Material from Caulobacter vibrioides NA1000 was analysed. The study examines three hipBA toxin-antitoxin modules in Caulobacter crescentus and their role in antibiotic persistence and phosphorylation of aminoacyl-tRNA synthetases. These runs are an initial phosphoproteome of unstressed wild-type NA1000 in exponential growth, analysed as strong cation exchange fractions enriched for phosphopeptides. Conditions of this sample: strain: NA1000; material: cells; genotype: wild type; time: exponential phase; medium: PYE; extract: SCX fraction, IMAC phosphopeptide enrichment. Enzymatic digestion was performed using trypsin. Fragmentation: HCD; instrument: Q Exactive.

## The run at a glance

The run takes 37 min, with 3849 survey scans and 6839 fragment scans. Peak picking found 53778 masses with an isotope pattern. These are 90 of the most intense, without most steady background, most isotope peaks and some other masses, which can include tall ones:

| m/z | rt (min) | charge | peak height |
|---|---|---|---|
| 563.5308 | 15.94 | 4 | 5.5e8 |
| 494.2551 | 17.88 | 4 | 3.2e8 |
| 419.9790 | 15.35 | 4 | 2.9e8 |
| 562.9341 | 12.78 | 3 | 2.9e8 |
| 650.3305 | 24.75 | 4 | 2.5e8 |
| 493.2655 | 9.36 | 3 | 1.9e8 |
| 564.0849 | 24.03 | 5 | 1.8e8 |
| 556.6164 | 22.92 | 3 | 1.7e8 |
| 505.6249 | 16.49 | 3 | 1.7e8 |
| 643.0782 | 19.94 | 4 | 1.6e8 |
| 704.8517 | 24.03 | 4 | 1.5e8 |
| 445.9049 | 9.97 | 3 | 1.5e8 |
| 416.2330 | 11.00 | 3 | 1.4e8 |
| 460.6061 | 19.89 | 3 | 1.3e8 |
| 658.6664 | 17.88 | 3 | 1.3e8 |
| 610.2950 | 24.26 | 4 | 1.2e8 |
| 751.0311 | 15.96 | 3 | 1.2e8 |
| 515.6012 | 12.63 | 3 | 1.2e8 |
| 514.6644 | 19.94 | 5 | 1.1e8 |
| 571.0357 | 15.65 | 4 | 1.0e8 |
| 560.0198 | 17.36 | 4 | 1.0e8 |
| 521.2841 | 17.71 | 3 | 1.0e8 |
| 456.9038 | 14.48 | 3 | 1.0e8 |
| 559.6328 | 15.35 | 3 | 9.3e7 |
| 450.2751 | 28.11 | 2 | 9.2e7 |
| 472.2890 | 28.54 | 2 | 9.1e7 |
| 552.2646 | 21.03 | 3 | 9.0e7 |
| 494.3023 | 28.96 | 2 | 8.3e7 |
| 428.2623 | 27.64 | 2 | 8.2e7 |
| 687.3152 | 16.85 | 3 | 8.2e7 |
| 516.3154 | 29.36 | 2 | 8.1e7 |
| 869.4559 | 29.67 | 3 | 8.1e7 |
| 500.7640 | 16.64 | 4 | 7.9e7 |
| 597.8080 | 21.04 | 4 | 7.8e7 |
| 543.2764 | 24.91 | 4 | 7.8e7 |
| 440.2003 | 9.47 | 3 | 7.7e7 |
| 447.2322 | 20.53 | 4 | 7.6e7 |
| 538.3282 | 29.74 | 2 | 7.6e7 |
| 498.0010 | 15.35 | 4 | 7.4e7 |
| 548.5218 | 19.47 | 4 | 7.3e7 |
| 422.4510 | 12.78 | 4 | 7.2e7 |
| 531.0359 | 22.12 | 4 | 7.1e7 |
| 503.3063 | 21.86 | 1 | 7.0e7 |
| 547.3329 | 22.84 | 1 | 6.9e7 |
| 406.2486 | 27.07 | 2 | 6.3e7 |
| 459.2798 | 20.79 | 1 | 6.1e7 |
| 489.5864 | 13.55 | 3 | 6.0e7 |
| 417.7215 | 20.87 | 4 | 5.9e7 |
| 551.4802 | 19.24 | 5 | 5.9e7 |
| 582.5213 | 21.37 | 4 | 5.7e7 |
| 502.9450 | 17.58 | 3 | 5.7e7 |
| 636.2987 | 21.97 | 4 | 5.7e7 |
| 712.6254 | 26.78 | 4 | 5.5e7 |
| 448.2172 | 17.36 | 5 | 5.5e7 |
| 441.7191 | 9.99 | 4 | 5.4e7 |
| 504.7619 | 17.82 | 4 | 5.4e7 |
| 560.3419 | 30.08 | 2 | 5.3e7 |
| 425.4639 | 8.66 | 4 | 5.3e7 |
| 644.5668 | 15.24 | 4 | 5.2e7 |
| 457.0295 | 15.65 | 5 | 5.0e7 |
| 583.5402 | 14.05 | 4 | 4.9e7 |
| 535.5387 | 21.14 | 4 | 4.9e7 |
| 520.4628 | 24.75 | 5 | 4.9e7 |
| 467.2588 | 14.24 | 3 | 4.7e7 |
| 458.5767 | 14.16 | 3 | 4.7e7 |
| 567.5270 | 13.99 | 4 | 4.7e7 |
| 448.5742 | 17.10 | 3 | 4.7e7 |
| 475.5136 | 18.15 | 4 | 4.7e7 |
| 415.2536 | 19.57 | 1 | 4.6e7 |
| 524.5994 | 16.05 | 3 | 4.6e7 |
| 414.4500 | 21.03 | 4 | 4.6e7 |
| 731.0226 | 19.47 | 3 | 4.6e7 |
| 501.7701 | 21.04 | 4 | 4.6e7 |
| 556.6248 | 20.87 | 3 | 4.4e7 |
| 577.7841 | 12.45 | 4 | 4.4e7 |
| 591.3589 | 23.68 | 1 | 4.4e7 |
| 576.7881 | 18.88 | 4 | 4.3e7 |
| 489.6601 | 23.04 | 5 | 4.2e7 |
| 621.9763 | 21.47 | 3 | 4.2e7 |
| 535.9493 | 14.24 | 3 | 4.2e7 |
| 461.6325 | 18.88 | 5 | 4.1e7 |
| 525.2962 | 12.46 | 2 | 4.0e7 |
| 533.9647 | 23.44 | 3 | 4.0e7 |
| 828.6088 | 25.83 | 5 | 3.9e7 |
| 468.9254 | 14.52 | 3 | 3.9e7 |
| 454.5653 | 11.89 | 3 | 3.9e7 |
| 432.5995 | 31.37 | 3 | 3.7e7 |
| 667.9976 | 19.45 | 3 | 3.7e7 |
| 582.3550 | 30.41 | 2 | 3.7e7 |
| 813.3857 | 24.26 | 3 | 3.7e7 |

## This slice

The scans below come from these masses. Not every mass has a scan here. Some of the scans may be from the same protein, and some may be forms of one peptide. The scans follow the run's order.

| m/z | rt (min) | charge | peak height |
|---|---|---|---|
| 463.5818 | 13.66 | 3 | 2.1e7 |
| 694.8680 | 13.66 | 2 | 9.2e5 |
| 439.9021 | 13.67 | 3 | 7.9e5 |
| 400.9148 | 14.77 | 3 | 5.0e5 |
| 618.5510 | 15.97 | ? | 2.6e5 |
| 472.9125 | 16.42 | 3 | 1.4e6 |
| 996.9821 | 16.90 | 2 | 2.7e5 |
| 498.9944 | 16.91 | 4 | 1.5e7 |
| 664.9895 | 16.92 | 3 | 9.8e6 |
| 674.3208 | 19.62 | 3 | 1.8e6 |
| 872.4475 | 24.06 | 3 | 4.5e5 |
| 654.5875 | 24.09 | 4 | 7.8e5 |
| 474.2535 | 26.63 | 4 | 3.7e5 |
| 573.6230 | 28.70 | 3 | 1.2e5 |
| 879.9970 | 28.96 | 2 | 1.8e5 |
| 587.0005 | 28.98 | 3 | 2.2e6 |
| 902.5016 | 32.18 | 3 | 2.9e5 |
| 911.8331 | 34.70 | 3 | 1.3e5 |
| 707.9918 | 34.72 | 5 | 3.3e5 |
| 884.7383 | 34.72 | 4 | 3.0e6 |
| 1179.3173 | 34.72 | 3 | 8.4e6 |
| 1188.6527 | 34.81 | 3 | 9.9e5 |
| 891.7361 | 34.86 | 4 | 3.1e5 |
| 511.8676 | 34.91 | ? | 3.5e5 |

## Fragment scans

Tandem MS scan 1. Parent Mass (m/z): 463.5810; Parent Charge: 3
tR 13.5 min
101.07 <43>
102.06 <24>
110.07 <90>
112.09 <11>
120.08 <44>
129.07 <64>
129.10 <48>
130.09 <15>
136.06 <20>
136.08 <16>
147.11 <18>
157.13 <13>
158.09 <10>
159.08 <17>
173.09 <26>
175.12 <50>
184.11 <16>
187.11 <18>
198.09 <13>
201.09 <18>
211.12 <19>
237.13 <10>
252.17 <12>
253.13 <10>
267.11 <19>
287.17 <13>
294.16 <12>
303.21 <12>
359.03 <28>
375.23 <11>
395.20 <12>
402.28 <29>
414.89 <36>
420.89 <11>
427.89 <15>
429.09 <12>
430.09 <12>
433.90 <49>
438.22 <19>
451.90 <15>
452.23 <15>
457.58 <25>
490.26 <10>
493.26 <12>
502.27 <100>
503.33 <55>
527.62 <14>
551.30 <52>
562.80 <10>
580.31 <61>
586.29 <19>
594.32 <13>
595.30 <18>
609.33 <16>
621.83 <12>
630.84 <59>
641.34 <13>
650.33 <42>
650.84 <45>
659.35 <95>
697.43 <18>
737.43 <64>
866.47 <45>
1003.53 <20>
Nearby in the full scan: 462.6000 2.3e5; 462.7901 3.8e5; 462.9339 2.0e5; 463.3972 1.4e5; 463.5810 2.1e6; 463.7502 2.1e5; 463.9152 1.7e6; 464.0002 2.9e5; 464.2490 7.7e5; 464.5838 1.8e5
Fragment assignments: 147.11 [y1+ +K]; 303.21 [y2+ +R]; 402.28 [y3+ +V]; 503.33 [y4+ +T]; 252.17 [y4++]; 737.43 [y6+ +SF]; 866.47 [y7+ +E]; 1003.53 [y8+ +H]; 502.27 [y8++]; 580.31 [y10++ +GV]; 630.84 [y11++ +T]; 420.89 [y11+++]; 659.35 [y12++ +G]; 129.07 [b2+ +AG]; 129.10 [y1-H2O+]; 130.09 [y1-NH3+]; 493.26 [y8-H2O++]; 621.83 [y11-H2O++]; 253.13 [b6-H2O++]; 101.07 [a2+]; 457.58 [precursor-H2O+++]; 159.08 [int GT]; 237.13 [int VH]; 267.11 [int HE]; 294.16 [int GVH]; 395.20 [int TGVH]; 102.06 [imm(E)]; 110.07 [imm(H)]; 112.09 [imm(R-NH3)]; 120.08 [imm(F)]
Peptide call: AGTGVHESFTVRK (very high)
Source protein: Large ribosomal subunit protein bL19 (rplS, P58167)

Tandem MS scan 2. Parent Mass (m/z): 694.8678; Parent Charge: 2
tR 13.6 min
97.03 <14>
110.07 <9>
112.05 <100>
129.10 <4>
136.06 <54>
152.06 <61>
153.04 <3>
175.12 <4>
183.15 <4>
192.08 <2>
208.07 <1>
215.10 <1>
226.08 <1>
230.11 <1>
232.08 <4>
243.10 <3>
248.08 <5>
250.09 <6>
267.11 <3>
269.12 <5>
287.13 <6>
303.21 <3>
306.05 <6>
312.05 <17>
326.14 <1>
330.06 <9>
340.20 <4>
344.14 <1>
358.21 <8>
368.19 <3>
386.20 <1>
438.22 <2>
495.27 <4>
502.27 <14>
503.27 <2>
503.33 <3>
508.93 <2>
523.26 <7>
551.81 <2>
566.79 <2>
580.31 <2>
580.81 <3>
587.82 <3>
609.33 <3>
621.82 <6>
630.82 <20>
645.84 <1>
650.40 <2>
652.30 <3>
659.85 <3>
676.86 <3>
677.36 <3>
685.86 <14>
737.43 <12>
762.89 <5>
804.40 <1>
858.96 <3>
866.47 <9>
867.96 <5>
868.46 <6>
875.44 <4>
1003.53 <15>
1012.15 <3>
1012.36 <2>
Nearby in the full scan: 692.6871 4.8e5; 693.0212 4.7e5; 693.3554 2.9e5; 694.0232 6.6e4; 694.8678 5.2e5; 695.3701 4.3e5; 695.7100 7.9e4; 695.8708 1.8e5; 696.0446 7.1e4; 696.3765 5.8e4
Same neutral mass as scan 1, at another charge and at about the same time. Recurring here: scan 1's y2+, y4+, y6+, y7+, y8+, y8++ and y10++.
Fragment assignments: 303.21 [y2+ +RK]; 503.33 [y4+ +TV]; 650.40 [y5+ +F]; 737.43 [y6+ +S]; 866.47 [y7+ +E]; 1003.53 [y8+ +H]; 502.27 [y8++]; 551.81 [y9++ +V]; 580.31 [y10++ +G]; 230.11 [b3+ +AGT]; 287.13 [b4+ +G]; 386.20 [b5+ +V]; 523.26 [b6+ +H]; 652.30 [b7+ +E]; 621.82 [b12++]; 129.10 [y1-H2O+]; 269.12 [b4-H2O+]; 368.19 [b5-H2O+]; 358.21 [a5+]; 495.27 [a6+]; 685.86 [precursor-H2O++]; 110.07 [imm(H)]; 580.81 [y10++ iso1]
Peptide call: AGTGVHESFTVRK (very high)
Source protein: Large ribosomal subunit protein bL19 (rplS, P58167)

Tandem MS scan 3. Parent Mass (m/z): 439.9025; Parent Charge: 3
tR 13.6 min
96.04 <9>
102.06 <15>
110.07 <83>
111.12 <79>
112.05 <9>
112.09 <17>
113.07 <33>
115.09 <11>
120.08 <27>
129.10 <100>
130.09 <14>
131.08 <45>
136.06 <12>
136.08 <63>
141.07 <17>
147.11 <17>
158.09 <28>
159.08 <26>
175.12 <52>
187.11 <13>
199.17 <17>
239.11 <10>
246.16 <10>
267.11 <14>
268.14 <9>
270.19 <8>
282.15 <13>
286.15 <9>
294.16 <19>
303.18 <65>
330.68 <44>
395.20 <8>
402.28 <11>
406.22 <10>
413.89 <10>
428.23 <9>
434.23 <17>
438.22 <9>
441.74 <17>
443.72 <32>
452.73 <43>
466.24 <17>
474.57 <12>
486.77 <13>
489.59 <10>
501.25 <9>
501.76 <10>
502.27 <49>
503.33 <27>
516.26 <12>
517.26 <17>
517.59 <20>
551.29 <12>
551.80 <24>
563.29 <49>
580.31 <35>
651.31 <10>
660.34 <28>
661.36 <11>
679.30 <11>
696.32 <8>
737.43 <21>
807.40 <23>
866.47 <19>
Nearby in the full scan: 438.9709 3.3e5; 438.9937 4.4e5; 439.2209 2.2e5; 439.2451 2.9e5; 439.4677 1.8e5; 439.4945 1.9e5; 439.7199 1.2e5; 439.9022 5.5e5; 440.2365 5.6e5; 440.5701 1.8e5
Compared with scan 2, this peptide measures about 71.04 Da lighter. The two peak together, so the shorter may have broken off the longer in the ion source. Recurring here: scan 2's y4+, y6+, y7+, y8++ and y10++. Shifted by that mass: scan 2's b3+ to 159.08 (b2+ here).
Fragment assignments: 147.11 [y1+ +K]; 402.28 [y3+ +VR]; 503.33 [y4+ +T]; 737.43 [y6+ +SF]; 866.47 [y7+ +E]; 502.27 [y8++ +H]; 580.31 [y10++ +GV]; 159.08 [b2+ +GT]; 129.10 [y1-H2O+]; 130.09 [y1-NH3+]; 141.07 [b2-H2O+]; 131.08 [a2+]; 434.23 [precursor-NH3+++]; 294.16 [int GVH]; 102.06 [imm(E)]; 110.07 [imm(H)]; 112.09 [imm(R-NH3)]; 120.08 [imm(F)]
Peptide call: GTGVHESFTVRK (very high)
Source protein: Large ribosomal subunit protein bL19 (rplS, P58167)

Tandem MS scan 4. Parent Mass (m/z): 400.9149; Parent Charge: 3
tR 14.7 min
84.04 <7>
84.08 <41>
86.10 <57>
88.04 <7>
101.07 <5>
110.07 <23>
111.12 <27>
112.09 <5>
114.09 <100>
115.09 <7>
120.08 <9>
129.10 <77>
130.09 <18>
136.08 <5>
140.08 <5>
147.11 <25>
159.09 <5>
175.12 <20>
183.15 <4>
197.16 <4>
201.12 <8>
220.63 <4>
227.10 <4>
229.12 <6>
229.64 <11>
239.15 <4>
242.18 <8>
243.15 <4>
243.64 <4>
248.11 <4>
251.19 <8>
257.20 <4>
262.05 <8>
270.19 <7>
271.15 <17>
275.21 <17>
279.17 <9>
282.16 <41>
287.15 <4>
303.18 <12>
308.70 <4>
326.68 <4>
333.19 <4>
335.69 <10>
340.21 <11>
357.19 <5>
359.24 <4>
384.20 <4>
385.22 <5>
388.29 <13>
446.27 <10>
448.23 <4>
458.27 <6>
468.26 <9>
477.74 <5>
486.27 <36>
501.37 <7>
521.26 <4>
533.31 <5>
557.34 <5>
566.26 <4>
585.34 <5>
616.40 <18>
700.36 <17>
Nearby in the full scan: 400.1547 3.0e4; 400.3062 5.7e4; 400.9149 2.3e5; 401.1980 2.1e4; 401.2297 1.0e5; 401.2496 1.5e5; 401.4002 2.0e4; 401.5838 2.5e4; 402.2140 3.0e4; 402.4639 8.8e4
Fragment assignments: 147.11 [y1+ +K]; 275.21 [y2+ +K]; 388.29 [y3+ +I]; 501.37 [y4+ +L]; 251.19 [y4++]; 616.40 [y5+ +D]; 308.70 [y5++]; 385.22 [b3+ +VRE]; 486.27 [b4+ +T]; 243.64 [b4++]; 585.34 [b5+ +V]; 700.36 [b6+ +D]; 129.10 [y1-H2O+]; 130.09 [y1-NH3+]; 257.20 [y2-H2O+]; 239.15 [b2-NH3+]; 120.08 [b2-NH3++]; 468.26 [b4-H2O+]; 458.27 [a4+]; 557.34 [a5+]; 84.04 [imm(E-H2O)]; 84.08 [imm(K-NH3)]; 86.10 [imm(L/I)]; 88.04 [imm(D)]; 112.09 [imm(R-NH3)]
Peptide call: VRETVDLIKK (very high)
Source protein: 4-hydroxy-2-oxoglutarate aldolase/2-dehydro-3-deoxyphosphogluconate aldolase (CCNA_01562, A0A0H3C6Y5)

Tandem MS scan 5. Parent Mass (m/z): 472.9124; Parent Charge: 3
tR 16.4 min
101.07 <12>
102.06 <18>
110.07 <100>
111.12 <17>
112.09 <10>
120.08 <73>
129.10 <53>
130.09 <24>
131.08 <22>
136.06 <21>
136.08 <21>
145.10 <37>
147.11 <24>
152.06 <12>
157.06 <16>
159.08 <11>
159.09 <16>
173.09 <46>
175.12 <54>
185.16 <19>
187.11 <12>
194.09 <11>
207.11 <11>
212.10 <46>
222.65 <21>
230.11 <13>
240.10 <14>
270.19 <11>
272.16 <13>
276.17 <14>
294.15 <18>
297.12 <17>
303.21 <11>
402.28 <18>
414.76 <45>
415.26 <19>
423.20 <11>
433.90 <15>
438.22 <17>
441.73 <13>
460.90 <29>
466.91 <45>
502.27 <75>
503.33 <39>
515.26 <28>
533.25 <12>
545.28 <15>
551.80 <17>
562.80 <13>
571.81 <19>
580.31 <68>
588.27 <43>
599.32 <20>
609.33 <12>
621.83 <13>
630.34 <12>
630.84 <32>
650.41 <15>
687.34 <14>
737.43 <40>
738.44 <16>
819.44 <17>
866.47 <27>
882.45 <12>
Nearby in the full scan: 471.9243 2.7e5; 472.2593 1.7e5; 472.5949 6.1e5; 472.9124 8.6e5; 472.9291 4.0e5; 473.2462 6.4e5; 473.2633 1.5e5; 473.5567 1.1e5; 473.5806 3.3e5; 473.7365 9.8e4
Relative to scan 1, the neutral mass is about 27.99 Da heavier. Recurring here: scan 1's y2+, y3+, y4+, y6+, y7+, y8++, y10++ and y11++. Shifted by that mass: scan 1's b2+ to 157.06.
Fragment assignments: 147.11 [y1+ +K]; 303.21 [y2+ +R]; 402.28 [y3+ +V]; 503.33 [y4+ +T]; 737.43 [y6+ +SF]; 866.47 [y7+ +E]; 502.27 [y8++ +H]; 551.80 [y9++ +V]; 580.31 [y10++ +G]; 630.84 [y11++ +T]; 157.06 [b2+ +[Formyl]-AG]; 129.10 [y1-H2O+]; 130.09 [y1-NH3+]; 621.83 [y11-H2O++]; 240.10 [b3-H2O+]; 297.12 [b4-H2O+]; 533.25 [b6-H2O+]; 230.11 [a3+]; 466.91 [precursor-H2O+++]; 131.08 [int GT-CO]; 159.08 [int GT]; 294.15 [int GVH]; 423.20 [int GVHE]; 102.06 [imm(E)]; 110.07 [imm(H)]; 112.09 [imm(R-NH3)]; 120.08 [imm(F)]
Peptide call: [Formyl]-AGTGVHESFTVRK (high)
Source protein: Large ribosomal subunit protein bL19 (rplS, P58167)

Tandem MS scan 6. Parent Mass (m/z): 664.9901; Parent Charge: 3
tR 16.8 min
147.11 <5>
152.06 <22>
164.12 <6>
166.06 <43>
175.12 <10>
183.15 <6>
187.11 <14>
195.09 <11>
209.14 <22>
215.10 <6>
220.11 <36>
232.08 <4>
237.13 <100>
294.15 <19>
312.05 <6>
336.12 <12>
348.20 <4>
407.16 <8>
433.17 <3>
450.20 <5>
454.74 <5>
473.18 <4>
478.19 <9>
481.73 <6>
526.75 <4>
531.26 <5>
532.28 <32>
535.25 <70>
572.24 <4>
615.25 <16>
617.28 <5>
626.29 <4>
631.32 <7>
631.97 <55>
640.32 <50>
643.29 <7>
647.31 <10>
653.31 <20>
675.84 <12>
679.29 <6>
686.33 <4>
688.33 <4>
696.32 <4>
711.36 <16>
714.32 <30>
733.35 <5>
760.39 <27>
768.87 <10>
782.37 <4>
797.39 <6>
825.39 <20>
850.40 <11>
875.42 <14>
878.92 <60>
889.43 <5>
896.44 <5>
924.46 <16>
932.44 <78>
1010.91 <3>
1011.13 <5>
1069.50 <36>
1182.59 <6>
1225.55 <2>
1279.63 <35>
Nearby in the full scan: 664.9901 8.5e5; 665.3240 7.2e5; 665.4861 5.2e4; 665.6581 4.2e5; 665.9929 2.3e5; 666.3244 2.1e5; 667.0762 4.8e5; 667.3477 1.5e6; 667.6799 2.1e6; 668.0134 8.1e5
Fragment assignments: 175.12 [y1+ +R]; 532.28 [y4+ +QTQ]; 647.31 [y5+ +D]; 760.39 [y6+ +L]; 875.42 [y7+ +D]; 932.44 [y8+ +G]; 1069.50 [y9+ +H]; 535.25 [y9++]; 1182.59 [y10+ +I]; 1279.63 [y11+ +P]; 640.32 [y11++]; 675.84 [y12++ +A]; 711.36 [y13++ +A]; 768.87 [y14++ +D]; 850.40 [y15++ +Y]; 878.92 [y16++ +G]; 631.97 [y17+++ +H]; 237.13 [b2+ +VH]; 294.15 [b3+ +G]; 572.24 [b5+ +YD]; 643.29 [b6+ +A]; 714.32 [b7+ +A]; 924.46 [b9+ +PI]; 531.26 [b10++ +H]; 617.28 [b12++ +GD]; 631.32 [y11-H2O++]; 220.11 [b4-H2O++]; 209.14 [a2+]; 686.33 [a7+]; 195.09 [int HG]; 336.12 [int GYD]; 348.20 [int PIH]; 407.16 [int GYDA]; 473.18 [int HGYD]
Peptide call: VHGYDAAPIHGDLDQTQR (very high)
Source protein: DEAD-box ATP-dependent RNA helicase RhpA (rhlB, A0A0H3C8I9)

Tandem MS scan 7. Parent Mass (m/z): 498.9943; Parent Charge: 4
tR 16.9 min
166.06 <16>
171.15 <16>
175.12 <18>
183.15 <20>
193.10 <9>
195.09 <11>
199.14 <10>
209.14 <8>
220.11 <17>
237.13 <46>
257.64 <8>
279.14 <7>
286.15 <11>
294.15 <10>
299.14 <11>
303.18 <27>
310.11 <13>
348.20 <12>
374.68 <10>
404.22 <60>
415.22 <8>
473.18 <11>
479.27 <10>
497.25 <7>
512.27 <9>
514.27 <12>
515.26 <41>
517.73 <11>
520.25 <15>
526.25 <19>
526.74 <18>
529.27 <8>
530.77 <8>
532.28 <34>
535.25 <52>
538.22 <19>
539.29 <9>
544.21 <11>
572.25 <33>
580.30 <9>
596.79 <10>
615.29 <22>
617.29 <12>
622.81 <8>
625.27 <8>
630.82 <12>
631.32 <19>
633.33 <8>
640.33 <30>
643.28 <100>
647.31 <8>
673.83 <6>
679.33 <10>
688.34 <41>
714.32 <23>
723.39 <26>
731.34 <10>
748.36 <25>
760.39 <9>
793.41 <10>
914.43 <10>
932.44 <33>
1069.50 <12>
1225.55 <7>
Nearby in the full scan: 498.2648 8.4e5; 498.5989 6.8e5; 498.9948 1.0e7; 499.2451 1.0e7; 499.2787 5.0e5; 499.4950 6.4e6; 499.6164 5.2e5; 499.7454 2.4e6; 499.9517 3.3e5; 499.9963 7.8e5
The same neutral mass as scan 6, in a different charge state and at about the same time. The peaks in common include that scan's y1+, y4+, y5+, y6+, y8+, y9+, y9++ and y11++.
Fragment assignments: 175.12 [y1+ +R]; 303.18 [y2+ +Q]; 404.22 [y3+ +T]; 532.28 [y4+ +Q]; 647.31 [y5+ +D]; 760.39 [y6+ +L]; 932.44 [y8+ +GD]; 1069.50 [y9+ +H]; 535.25 [y9++]; 640.33 [y11++ +PI]; 237.13 [b2+ +VH]; 294.15 [b3+ +G]; 572.25 [b5+ +YD]; 643.28 [b6+ +A]; 714.32 [b7+ +A]; 617.29 [b12++]; 673.83 [b13++ +L]; 731.34 [b14++ +D]; 286.15 [y2-NH3+]; 514.27 [y4-H2O+]; 515.26 [y4-NH3+]; 257.64 [y4-H2O++]; 914.43 [y8-H2O+]; 526.25 [y9-H2O++]; 526.74 [y9-NH3++]; 631.32 [y11-H2O++]; 220.11 [b4-H2O++]; 625.27 [b6-H2O+]; 209.14 [a2+]; 615.29 [a6+]; 195.09 [int HG]; 310.11 [int HGD]; 348.20 [int PIH]; 473.18 [int HGYD]; 520.25 [int PIHGD]; 633.33 [int PIHGDL]
Peptide call: VHGYDAAPIHGDLDQTQR (very high)
Source protein: DEAD-box ATP-dependent RNA helicase RhpA (rhlB, A0A0H3C8I9)

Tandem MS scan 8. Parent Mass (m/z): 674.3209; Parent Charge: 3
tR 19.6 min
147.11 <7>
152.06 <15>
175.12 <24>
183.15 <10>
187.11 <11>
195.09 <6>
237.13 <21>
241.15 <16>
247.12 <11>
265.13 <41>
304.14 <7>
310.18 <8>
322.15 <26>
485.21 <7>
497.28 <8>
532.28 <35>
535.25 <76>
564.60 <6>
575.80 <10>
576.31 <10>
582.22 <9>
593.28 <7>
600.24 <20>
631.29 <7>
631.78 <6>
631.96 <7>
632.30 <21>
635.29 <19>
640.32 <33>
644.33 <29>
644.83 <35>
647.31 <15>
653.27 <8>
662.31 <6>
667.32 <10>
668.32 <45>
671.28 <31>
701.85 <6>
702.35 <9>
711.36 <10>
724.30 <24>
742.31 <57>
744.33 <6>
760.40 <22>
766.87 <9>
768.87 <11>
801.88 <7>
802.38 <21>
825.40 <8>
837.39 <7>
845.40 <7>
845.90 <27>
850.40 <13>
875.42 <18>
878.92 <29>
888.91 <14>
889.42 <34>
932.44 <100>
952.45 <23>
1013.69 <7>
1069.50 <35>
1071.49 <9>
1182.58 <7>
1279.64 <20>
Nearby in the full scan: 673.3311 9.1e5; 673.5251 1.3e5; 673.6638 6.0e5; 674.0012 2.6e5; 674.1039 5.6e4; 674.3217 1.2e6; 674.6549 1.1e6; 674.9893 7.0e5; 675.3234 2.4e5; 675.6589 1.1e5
Relative to scan 6, this peptide measures about 27.99 Da heavier. The peaks in common include that scan's y10+, y11+, y11++, y13++, y14++, y15++, y16++ and y17+++. Moved by the same mass: that scan's b2+ to 265.13, b3+ to 322.15, b5+ to 600.24, b6+ to 671.28, b7+ to 742.31.
Fragment assignments: 175.12 [y1+ +R]; 532.28 [y4+ +QTQ]; 647.31 [y5+ +D]; 760.40 [y6+ +L]; 875.42 [y7+ +D]; 932.44 [y8+ +G]; 1069.50 [y9+ +H]; 535.25 [y9++]; 1182.58 [y10+ +I]; 1279.64 [y11+ +P]; 640.32 [y11++]; 711.36 [y13++ +AA]; 768.87 [y14++ +D]; 850.40 [y15++ +Y]; 878.92 [y16++ +G]; 631.96 [y17+++ +H]; 265.13 [b2+ +[Formyl]-VH]; 322.15 [b3+ +G]; 485.21 [b4+ +Y]; 600.24 [b5+ +D]; 671.28 [b6+ +A]; 742.31 [b7+ +A]; 952.45 [b9+ +PI]; 667.32 [y12-NH3++]; 247.12 [b2-H2O+]; 304.14 [b3-H2O+]; 582.22 [b5-H2O+]; 653.27 [b6-H2O+]; 724.30 [b7-H2O+]; 1071.49 [b10-H2O+]; 237.13 [a2+]; 668.32 [precursor-H2O+++]; 195.09 [int HG]
Peptide call: [Formyl]-VHGYDAAPIHGDLDQTQR (high)
Source protein: DEAD-box ATP-dependent RNA helicase RhpA (rhlB, A0A0H3C8I9)

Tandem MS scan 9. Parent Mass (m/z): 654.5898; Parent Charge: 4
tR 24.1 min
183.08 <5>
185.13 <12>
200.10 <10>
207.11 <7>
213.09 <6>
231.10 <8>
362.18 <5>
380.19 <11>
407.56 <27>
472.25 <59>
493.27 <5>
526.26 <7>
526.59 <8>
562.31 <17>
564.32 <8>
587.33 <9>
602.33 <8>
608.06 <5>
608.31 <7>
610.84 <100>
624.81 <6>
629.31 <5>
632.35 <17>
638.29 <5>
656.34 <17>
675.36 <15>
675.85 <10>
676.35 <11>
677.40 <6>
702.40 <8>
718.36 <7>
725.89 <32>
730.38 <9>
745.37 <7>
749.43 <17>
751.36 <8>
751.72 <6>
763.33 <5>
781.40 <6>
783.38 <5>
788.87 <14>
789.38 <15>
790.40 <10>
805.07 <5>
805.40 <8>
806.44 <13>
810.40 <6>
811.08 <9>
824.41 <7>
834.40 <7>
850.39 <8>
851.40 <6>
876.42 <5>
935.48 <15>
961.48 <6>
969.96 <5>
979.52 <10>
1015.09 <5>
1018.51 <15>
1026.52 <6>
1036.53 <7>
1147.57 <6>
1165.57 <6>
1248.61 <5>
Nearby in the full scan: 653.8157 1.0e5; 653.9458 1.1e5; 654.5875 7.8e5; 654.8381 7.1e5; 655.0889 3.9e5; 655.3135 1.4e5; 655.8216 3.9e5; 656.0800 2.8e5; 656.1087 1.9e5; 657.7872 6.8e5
Fragment assignments: 472.25 [y4+]; 562.31 [y10++]; 610.84 [y11++ +P]; 407.56 [y11+++]; 675.36 [y12++ +E]; 725.89 [y13++ +T]; 790.40 [y14++ +E]; 969.96 [y17++ +EET]; 1026.52 [y18++ +I]; 811.08 [y21+++ +LEH]; 185.13 [b2+ +AI]; 564.32 [b5+ +LEH]; 677.40 [b6+ +I]; 806.44 [b7+ +E]; 935.48 [b8+ +E]; 1036.53 [b9+ +T]; 1165.57 [b10+ +E]; 783.38 [y7-NH3+]; 602.33 [y11-NH3++]; 781.40 [y14-H2O++]; 1018.51 [b9-H2O+]; 1147.57 [b10-H2O+]; 1248.61 [b11-H2O+]; 624.81 [b11-H2O++]; 213.09 [int DP]; 231.10 [int ET]; 362.18 [int LEH-H2O]; 380.19 [int LEH]
Peptide call: AILEHIEETETEPPLLGRDPAER (very high)
Source protein: FtsZ-localized protein A (fzlA, A0A0H3CDY2)

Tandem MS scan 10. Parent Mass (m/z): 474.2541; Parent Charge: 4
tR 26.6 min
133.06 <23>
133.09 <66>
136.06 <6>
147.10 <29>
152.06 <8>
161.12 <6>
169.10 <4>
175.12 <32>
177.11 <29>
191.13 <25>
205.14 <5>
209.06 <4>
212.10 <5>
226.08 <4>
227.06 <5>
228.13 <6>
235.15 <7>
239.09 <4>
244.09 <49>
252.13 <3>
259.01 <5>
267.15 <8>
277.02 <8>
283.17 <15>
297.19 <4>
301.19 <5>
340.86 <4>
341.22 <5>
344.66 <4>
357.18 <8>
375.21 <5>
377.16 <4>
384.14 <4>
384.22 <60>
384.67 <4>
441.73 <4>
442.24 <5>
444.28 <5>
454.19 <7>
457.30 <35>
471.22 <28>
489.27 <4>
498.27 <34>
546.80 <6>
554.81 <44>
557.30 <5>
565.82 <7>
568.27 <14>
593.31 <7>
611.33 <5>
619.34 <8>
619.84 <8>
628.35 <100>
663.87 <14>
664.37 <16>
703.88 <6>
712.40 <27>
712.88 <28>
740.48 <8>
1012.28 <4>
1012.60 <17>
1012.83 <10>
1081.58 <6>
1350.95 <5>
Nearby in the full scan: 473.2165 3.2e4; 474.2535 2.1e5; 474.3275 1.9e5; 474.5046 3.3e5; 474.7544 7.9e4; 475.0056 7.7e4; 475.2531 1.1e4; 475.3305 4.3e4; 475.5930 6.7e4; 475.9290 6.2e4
Fragment assignments: 175.12 [y1+ +R]; 384.22 [y6++]; 441.73 [y7++ +D]; 498.27 [y8++ +L]; 554.81 [y9++ +L]; 628.35 [y10++ +F]; 663.87 [y11++ +A]; 712.40 [y12++ +P]; 244.09 [b2+ +DQ]; 357.18 [b3+ +I]; 471.22 [b4+ +N]; 568.27 [b5+ +P]; 375.21 [y6-H2O++]; 489.27 [y8-H2O++]; 619.34 [y10-H2O++]; 619.84 [y10-NH3++]; 703.88 [y12-NH3++]; 226.08 [b2-H2O+]; 227.06 [b2-NH3+]; 454.19 [b4-NH3+]; 169.10 [int PA]; 212.10 [int NP]; 228.13 [int IN]; 664.37 [y11++ iso1]
Peptide call: DQINPAFLLDHARLDR (very high)
Source protein: N-succinylarginine dihydrolase 1 (astB1, Q9AAL4)

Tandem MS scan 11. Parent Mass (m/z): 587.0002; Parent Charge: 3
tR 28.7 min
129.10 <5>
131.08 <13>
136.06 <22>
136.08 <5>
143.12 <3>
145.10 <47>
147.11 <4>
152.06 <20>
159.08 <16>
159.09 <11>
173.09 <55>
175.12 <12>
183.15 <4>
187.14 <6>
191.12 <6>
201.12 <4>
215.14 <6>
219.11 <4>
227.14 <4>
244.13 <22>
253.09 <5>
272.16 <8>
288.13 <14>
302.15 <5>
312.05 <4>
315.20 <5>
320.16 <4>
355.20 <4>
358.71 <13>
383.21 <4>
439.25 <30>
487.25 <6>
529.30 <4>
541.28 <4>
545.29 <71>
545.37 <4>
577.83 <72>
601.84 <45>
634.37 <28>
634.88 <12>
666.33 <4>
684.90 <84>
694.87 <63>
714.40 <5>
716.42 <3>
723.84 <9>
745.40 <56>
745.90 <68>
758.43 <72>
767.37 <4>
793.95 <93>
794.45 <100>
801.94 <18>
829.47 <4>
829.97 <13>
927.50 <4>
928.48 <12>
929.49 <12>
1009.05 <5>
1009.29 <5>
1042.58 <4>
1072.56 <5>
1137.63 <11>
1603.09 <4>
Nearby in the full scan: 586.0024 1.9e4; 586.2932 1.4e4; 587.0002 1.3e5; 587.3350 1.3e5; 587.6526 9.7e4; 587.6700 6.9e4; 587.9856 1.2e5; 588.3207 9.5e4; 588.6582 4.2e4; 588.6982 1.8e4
Fragment assignments: 175.12 [y1+ +R]; 716.42 [y6+]; 358.71 [y6++]; 577.83 [y10++]; 634.37 [y11++ +L]; 684.90 [y12++ +T]; 758.43 [y13++ +F]; 793.95 [y14++ +A]; 829.47 [y15++ +A]; 173.09 [b2+ +TA]; 244.13 [b3+ +A]; 302.15 [y3-NH3+]; 927.50 [y8-NH3+]; 1137.63 [y10-NH3+]; 145.10 [a2+]; 187.14 [int TL-CO]; 191.12 [int AF-CO]; 215.14 [int TL]; 219.11 [int AF]; 320.16 [int AFT]; 439.25 [int PLID]; 794.45 [y14++ iso1]
Peptide call: TAAFTLPLIDRLQSGR (very high)
Source protein: DEAD-box ATP-dependent RNA helicase RhpA (rhlB, A0A0H3C8I9)

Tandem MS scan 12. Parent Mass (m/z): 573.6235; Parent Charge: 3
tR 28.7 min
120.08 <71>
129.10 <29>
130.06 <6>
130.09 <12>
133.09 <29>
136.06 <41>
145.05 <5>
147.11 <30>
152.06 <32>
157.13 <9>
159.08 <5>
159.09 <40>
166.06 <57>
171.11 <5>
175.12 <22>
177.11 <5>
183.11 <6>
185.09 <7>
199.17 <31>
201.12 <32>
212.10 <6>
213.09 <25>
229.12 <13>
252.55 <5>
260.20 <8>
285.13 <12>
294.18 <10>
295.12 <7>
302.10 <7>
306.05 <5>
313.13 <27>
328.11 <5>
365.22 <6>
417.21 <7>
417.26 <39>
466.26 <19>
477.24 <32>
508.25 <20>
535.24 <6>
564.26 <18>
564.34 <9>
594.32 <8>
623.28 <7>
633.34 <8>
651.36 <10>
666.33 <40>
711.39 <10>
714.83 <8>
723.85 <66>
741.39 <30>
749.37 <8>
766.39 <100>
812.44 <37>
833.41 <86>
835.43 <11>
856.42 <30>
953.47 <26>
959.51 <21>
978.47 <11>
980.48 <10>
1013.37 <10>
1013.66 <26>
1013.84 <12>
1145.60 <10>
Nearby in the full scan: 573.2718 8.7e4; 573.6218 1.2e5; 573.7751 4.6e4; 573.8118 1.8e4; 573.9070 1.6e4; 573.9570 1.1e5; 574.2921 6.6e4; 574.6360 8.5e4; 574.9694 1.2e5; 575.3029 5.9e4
Fragment assignments: 147.11 [y1+ +K]; 294.18 [y2+ +F]; 365.22 [y3+ +A]; 183.11 [y3++]; 466.26 [y4+ +T]; 594.32 [y5+ +Q]; 741.39 [y6+ +F]; 856.42 [y7+ +D]; 953.47 [y8+ +P]; 477.24 [y8++]; 417.26 [b3+ +RFL]; 564.34 [b4+ +F]; 651.36 [b5+ +S]; 766.39 [b6+ +D]; 978.47 [b8+ +PD]; 129.10 [y1-H2O+]; 130.09 [y1-NH3+]; 633.34 [b5-H2O+]; 749.37 [b6-NH3+]; 120.08 [imm(F)]
Peptide call: RFLFSDPDFQTAFK (very high)
Source protein: Histidinol dehydrogenase (hisD, Q9A5V1)

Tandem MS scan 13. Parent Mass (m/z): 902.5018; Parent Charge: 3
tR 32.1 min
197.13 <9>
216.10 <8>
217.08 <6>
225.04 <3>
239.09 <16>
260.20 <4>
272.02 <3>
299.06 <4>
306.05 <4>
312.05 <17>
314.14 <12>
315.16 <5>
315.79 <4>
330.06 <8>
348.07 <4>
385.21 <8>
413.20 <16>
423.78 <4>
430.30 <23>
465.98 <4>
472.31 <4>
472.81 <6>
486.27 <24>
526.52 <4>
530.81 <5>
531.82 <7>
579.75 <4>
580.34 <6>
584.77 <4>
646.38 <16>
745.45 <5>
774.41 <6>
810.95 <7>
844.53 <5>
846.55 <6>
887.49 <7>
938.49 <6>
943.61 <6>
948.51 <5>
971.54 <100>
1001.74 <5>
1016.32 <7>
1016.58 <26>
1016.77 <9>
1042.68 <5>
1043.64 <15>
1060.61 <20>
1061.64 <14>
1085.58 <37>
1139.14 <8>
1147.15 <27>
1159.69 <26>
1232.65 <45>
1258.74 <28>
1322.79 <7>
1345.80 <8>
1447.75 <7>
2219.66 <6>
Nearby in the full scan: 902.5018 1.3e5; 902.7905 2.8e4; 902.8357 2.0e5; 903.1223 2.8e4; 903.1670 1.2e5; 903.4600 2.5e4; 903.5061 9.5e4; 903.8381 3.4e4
Fragment assignments: 260.20 [y2+ +LK]; 430.30 [y4+ +GL]; 646.38 [y6+ +TD]; 745.45 [y7+ +V]; 971.54 [y9+ +PE]; 486.27 [y9++]; 1085.58 [y10+ +N]; 1232.65 [y11+ +F]; 1447.75 [y13+ +SQ]; 1147.15 [y21++]; 217.08 [b2+ +TD]; 314.14 [b3+ +P]; 413.20 [b4+ +V]; 1060.61 [b10+]; 530.81 [b10++]; 1159.69 [b11+ +V]; 580.34 [b11++]; 1258.74 [b12+ +V]; 1345.80 [b13+ +S]; 810.95 [b15++ +QF]; 385.21 [a4+]; 197.13 [int PV]; 216.10 [int SQ]; 315.16 [int VSQ]
Peptide call: TDPVPPRIAIVVSQFNPEVTDGLLK (very high)
Source protein: 6,7-dimethyl-8-ribityllumazine synthase 1 (ribH1, Q9A9S4)

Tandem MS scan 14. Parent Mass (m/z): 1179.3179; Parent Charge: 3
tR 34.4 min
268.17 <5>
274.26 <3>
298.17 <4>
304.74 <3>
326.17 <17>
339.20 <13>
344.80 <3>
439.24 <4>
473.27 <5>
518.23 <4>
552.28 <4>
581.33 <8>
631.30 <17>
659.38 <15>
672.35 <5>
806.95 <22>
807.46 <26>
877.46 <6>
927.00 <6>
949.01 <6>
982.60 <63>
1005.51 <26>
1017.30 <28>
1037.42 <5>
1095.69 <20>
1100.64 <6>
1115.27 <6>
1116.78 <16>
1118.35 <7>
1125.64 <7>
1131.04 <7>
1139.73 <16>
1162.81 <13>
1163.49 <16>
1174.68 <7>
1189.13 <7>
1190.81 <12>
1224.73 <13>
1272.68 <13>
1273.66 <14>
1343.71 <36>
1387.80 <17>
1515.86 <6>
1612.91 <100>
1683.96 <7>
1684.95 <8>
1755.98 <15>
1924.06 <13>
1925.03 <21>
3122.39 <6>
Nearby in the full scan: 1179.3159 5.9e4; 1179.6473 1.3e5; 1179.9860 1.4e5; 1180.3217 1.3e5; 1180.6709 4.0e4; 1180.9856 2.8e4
Fragment assignments: 659.38 [y6+]; 982.60 [y9+ +PLI]; 1095.69 [y10+ +L]; 1224.73 [y11+ +E]; 1387.80 [y12+ +Y]; 1515.86 [y14+ +GA]; 1612.91 [y15+ +P]; 806.95 [y15++]; 1683.96 [y16+ +A]; 877.46 [b9+]; 1005.51 [b11+ +GA]; 1272.68 [b14+ +PVA]; 1343.71 [b15+ +A]; 672.35 [b15++]; 927.00 [b20++]; 1924.06 [b21+ +A]; 268.17 [int APV]; 326.17 [int PDI]; 339.20 [int APVA]; 518.23 [int PGAYE]; 581.33 [int PDIIAA]; 807.46 [y15++ iso1]; 1684.95 [y16+ iso1]
Peptide call: GALDHLAAQGAPVAAPDIIAAPGAYELPLIAQTLAR (high)
Source protein: 6,7-dimethyl-8-ribityllumazine synthase 1 (ribH1, Q9A9S4)

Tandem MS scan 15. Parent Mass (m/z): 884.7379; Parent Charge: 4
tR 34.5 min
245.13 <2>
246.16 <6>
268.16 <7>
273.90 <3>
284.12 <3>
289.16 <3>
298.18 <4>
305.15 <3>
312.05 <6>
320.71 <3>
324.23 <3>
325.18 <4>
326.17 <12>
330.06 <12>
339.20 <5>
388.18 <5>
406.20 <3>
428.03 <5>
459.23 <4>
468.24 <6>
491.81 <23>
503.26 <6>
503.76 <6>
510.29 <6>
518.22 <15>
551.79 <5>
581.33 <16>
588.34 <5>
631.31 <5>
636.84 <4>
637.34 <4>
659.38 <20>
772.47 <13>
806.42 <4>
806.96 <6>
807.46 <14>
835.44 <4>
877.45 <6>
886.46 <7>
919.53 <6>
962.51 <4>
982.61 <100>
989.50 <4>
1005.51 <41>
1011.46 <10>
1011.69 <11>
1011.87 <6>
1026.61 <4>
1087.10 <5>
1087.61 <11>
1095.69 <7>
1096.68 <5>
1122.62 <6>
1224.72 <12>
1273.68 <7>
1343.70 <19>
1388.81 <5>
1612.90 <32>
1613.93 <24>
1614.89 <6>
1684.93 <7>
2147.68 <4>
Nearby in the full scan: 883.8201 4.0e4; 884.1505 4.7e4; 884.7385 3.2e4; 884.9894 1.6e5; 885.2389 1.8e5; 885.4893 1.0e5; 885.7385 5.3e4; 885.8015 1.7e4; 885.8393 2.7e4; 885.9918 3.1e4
Same neutral mass as scan 14, at another charge and at about the same time. Recurring here: scan 14's b11+, b15+, y6+, y9+, y10+, y11+, y15+ and y15++.
Fragment assignments: 246.16 [y2+ +AR]; 588.34 [y5+ +QTL]; 659.38 [y6+ +A]; 772.47 [y7+ +I]; 982.61 [y9+ +PL]; 491.81 [y9++]; 1095.69 [y10+ +L]; 1224.72 [y11+ +E]; 1612.90 [y15+]; 806.96 [y15++]; 877.45 [b9+]; 1005.51 [b11+ +GA]; 503.26 [b11++]; 551.79 [b12++ +P]; 636.84 [b14++ +VA]; 1343.70 [b15+ +A]; 962.51 [b21++]; 459.23 [b10-NH3++]; 268.16 [int APV]; 284.12 [int APD]; 324.23 [int LPL]; 325.18 [int GAPV]; 326.17 [int PDI]; 339.20 [int APVA]; 388.18 [int YEL-H2O]; 406.20 [int YEL]; 510.29 [int PDIIA]; 518.22 [int PGAYE]; 581.33 [int PDIIAA]; 631.31 [int PGAYEL]; 503.76 [b11++ iso1]; 637.34 [b14++ iso1]
Peptide call: GALDHLAAQGAPVAAPDIIAAPGAYELPLIAQTLAR (high)
Source protein: 6,7-dimethyl-8-ribityllumazine synthase 1 (ribH1, Q9A9S4)

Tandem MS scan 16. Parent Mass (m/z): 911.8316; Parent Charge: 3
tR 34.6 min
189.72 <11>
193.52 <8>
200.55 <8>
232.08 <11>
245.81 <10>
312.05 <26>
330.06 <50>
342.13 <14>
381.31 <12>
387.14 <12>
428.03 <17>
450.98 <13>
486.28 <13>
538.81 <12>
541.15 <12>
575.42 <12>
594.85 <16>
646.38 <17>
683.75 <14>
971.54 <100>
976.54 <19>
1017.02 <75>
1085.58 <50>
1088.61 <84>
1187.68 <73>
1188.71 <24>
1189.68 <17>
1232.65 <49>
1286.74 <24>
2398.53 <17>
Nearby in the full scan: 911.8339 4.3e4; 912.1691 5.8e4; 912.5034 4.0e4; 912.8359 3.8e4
Fragment assignments: 646.38 [y6+]; 971.54 [y9+ +PEV]; 486.28 [y9++]; 1085.58 [y10+ +N]; 1232.65 [y11+ +F]; 342.13 [b3+ +[Formyl]-TDP]; 1088.61 [b10+]; 1187.68 [b11+ +V]; 1286.74 [b12+ +V]
Peptide call: [Formyl]-TDPVPPRIAIVVSQFNPEVTDGLLK (very low)
Source protein: 6,7-dimethyl-8-ribityllumazine synthase 1 (ribH1, Q9A9S4), if the peptide is right

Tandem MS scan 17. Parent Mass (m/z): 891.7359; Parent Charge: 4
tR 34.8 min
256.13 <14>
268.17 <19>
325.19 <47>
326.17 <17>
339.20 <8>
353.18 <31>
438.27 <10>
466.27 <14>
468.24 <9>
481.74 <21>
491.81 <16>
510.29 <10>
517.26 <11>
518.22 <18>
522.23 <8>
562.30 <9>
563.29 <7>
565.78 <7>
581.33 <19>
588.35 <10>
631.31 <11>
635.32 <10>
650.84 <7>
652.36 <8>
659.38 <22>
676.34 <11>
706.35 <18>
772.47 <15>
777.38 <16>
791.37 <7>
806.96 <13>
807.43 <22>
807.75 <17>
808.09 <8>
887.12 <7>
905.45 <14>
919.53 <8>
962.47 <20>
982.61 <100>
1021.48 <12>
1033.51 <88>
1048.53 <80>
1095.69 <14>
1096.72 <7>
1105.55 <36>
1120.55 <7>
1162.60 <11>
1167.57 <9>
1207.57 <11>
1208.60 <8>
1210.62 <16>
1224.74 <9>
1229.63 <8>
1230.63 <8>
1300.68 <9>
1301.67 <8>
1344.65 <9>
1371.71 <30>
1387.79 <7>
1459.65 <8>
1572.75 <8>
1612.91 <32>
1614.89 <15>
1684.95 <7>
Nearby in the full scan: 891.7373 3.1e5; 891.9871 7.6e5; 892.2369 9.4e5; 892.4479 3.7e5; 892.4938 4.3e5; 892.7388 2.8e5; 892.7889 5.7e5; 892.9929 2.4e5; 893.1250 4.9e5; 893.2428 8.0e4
Compared with scan 14, this peptide measures about 27.98 Da heavier. Shared peaks include scan 14's y6+, y9+, y10+, y11+, y12+, y15+ and y15++. Moved by the same mass: that scan's b9+ to 905.45, b11+ to 1033.51, b15+ to 1371.71.
Fragment assignments: 588.35 [y5+]; 659.38 [y6+ +A]; 772.47 [y7+ +I]; 982.61 [y9+ +PL]; 491.81 [y9++]; 1095.69 [y10+ +L]; 1224.74 [y11+ +E]; 1387.79 [y12+ +Y]; 1612.91 [y15+ +PGA]; 806.96 [y15++]; 522.23 [b5+]; 635.32 [b6+ +L]; 706.35 [b7+ +A]; 777.38 [b8+ +A]; 905.45 [b9+ +Q]; 962.47 [b10+ +G]; 481.74 [b10++]; 1033.51 [b11+ +A]; 517.26 [b11++]; 565.78 [b12++ +P]; 1229.63 [b13+ +V]; 650.84 [b14++ +A]; 1371.71 [b15+ +A]; 268.17 [int APV]; 325.19 [int GAPV]; 339.20 [int APVA]; 510.29 [int PDIIA]; 581.33 [int PDIIAA]; 631.31 [int PGAYEL]; 1230.63 [b13+ iso1]
Peptide call: [Formyl]-GALDHLAAQGAPVAAPDIIAAPGAYELPLIAQTLAR (low)
Source protein: 6,7-dimethyl-8-ribityllumazine synthase 1 (ribH1, Q9A9S4), if the peptide is right

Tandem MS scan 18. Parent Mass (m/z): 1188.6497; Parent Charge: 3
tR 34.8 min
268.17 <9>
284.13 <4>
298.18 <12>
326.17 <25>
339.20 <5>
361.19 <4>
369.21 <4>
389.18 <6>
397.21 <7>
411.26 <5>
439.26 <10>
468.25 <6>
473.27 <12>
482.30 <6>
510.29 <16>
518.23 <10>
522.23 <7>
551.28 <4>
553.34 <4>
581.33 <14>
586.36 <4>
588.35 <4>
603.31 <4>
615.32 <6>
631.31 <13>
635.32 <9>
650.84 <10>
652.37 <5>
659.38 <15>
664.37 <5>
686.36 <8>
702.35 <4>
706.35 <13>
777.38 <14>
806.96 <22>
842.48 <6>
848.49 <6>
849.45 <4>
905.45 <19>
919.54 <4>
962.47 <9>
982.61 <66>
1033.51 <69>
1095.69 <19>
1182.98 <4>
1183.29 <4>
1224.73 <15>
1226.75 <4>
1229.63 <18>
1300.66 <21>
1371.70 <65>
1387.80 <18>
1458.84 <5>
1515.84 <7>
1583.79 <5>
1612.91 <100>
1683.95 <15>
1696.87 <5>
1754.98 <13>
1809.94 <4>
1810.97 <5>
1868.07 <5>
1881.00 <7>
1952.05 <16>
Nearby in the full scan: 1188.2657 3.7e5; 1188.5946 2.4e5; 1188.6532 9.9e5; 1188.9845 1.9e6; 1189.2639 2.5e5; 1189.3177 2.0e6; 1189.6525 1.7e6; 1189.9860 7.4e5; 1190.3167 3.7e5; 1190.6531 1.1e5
Fragment assignments: no ion series assigned
Peptide call: no peptide assigned

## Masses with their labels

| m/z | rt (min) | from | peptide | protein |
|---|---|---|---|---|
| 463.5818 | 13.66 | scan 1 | AGTGVHESFTVRK | rplS |
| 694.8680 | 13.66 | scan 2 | AGTGVHESFTVRK | rplS |
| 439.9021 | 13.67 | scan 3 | GTGVHESFTVRK | rplS |
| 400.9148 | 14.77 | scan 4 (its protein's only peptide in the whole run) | VRETVDLIKK | 4-hydroxy-2-oxoglutarate aldolase/2-dehydro-3-deoxyphosphogluconate aldolase (A0A0H3C6Y5) (rests on one peptide) |
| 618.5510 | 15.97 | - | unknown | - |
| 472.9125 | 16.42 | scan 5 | [Formyl]-AGTGVHESFTVRK | rplS |
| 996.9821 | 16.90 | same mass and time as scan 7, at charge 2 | VHGYDAAPIHGDLDQTQR | rhlB |
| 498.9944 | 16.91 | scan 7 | VHGYDAAPIHGDLDQTQR | rhlB |
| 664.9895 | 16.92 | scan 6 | VHGYDAAPIHGDLDQTQR | rhlB |
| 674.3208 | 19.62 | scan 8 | [Formyl]-VHGYDAAPIHGDLDQTQR | rhlB |
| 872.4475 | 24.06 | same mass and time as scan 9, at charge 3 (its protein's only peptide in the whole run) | AILEHIEETETEPPLLGRDPAER | fzlA (rests on one peptide) |
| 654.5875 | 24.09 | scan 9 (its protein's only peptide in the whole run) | AILEHIEETETEPPLLGRDPAER | fzlA (rests on one peptide) |
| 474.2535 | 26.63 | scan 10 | DQINPAFLLDHARLDR | astB1 |
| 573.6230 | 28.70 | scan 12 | RFLFSDPDFQTAFK | hisD |
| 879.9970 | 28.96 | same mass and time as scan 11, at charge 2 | TAAFTLPLIDRLQSGR | rhlB |
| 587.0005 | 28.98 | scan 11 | TAAFTLPLIDRLQSGR | rhlB |
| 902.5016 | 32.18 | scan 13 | TDPVPPRIAIVVSQFNPEVTDGLLK | ribH1 |
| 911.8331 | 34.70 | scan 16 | [Formyl]-TDPVPPRIAIVVSQFNPEVTDGLLK (only a guess) | ribH1, if the peptide is right |
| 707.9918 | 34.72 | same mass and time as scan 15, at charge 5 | GALDHLAAQGAPVAAPDIIAAPGAYELPLIAQTLAR | ribH1 |
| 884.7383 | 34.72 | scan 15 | GALDHLAAQGAPVAAPDIIAAPGAYELPLIAQTLAR | ribH1 |
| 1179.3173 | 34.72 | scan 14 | GALDHLAAQGAPVAAPDIIAAPGAYELPLIAQTLAR | ribH1 |
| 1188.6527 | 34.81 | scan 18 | unknown | - |
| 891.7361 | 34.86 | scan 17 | [Formyl]-GALDHLAAQGAPVAAPDIIAAPGAYELPLIAQTLAR (uncertain) | ribH1, if the peptide is right |
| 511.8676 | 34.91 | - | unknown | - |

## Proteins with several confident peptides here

- Scans 1, 2, 3 and 5: 2 peptides of Large ribosomal subunit protein bL19 (rplS, P58167). These scans cover residues 57-69 of its 131 residues.
- Scans 6, 7, 8 and 11: 2 peptides of DEAD-box ATP-dependent RNA helicase RhpA (rhlB, A0A0H3C8I9). These scans cover residues 53-68 and 268-285 of its 517 residues.
- Scans 13, 14 and 15: 2 peptides of 6,7-dimethyl-8-ribityllumazine synthase 1 (ribH1, Q9A9S4). These scans cover residues 2-62 of its 153 residues. Scans 16 and 17 may belong here too.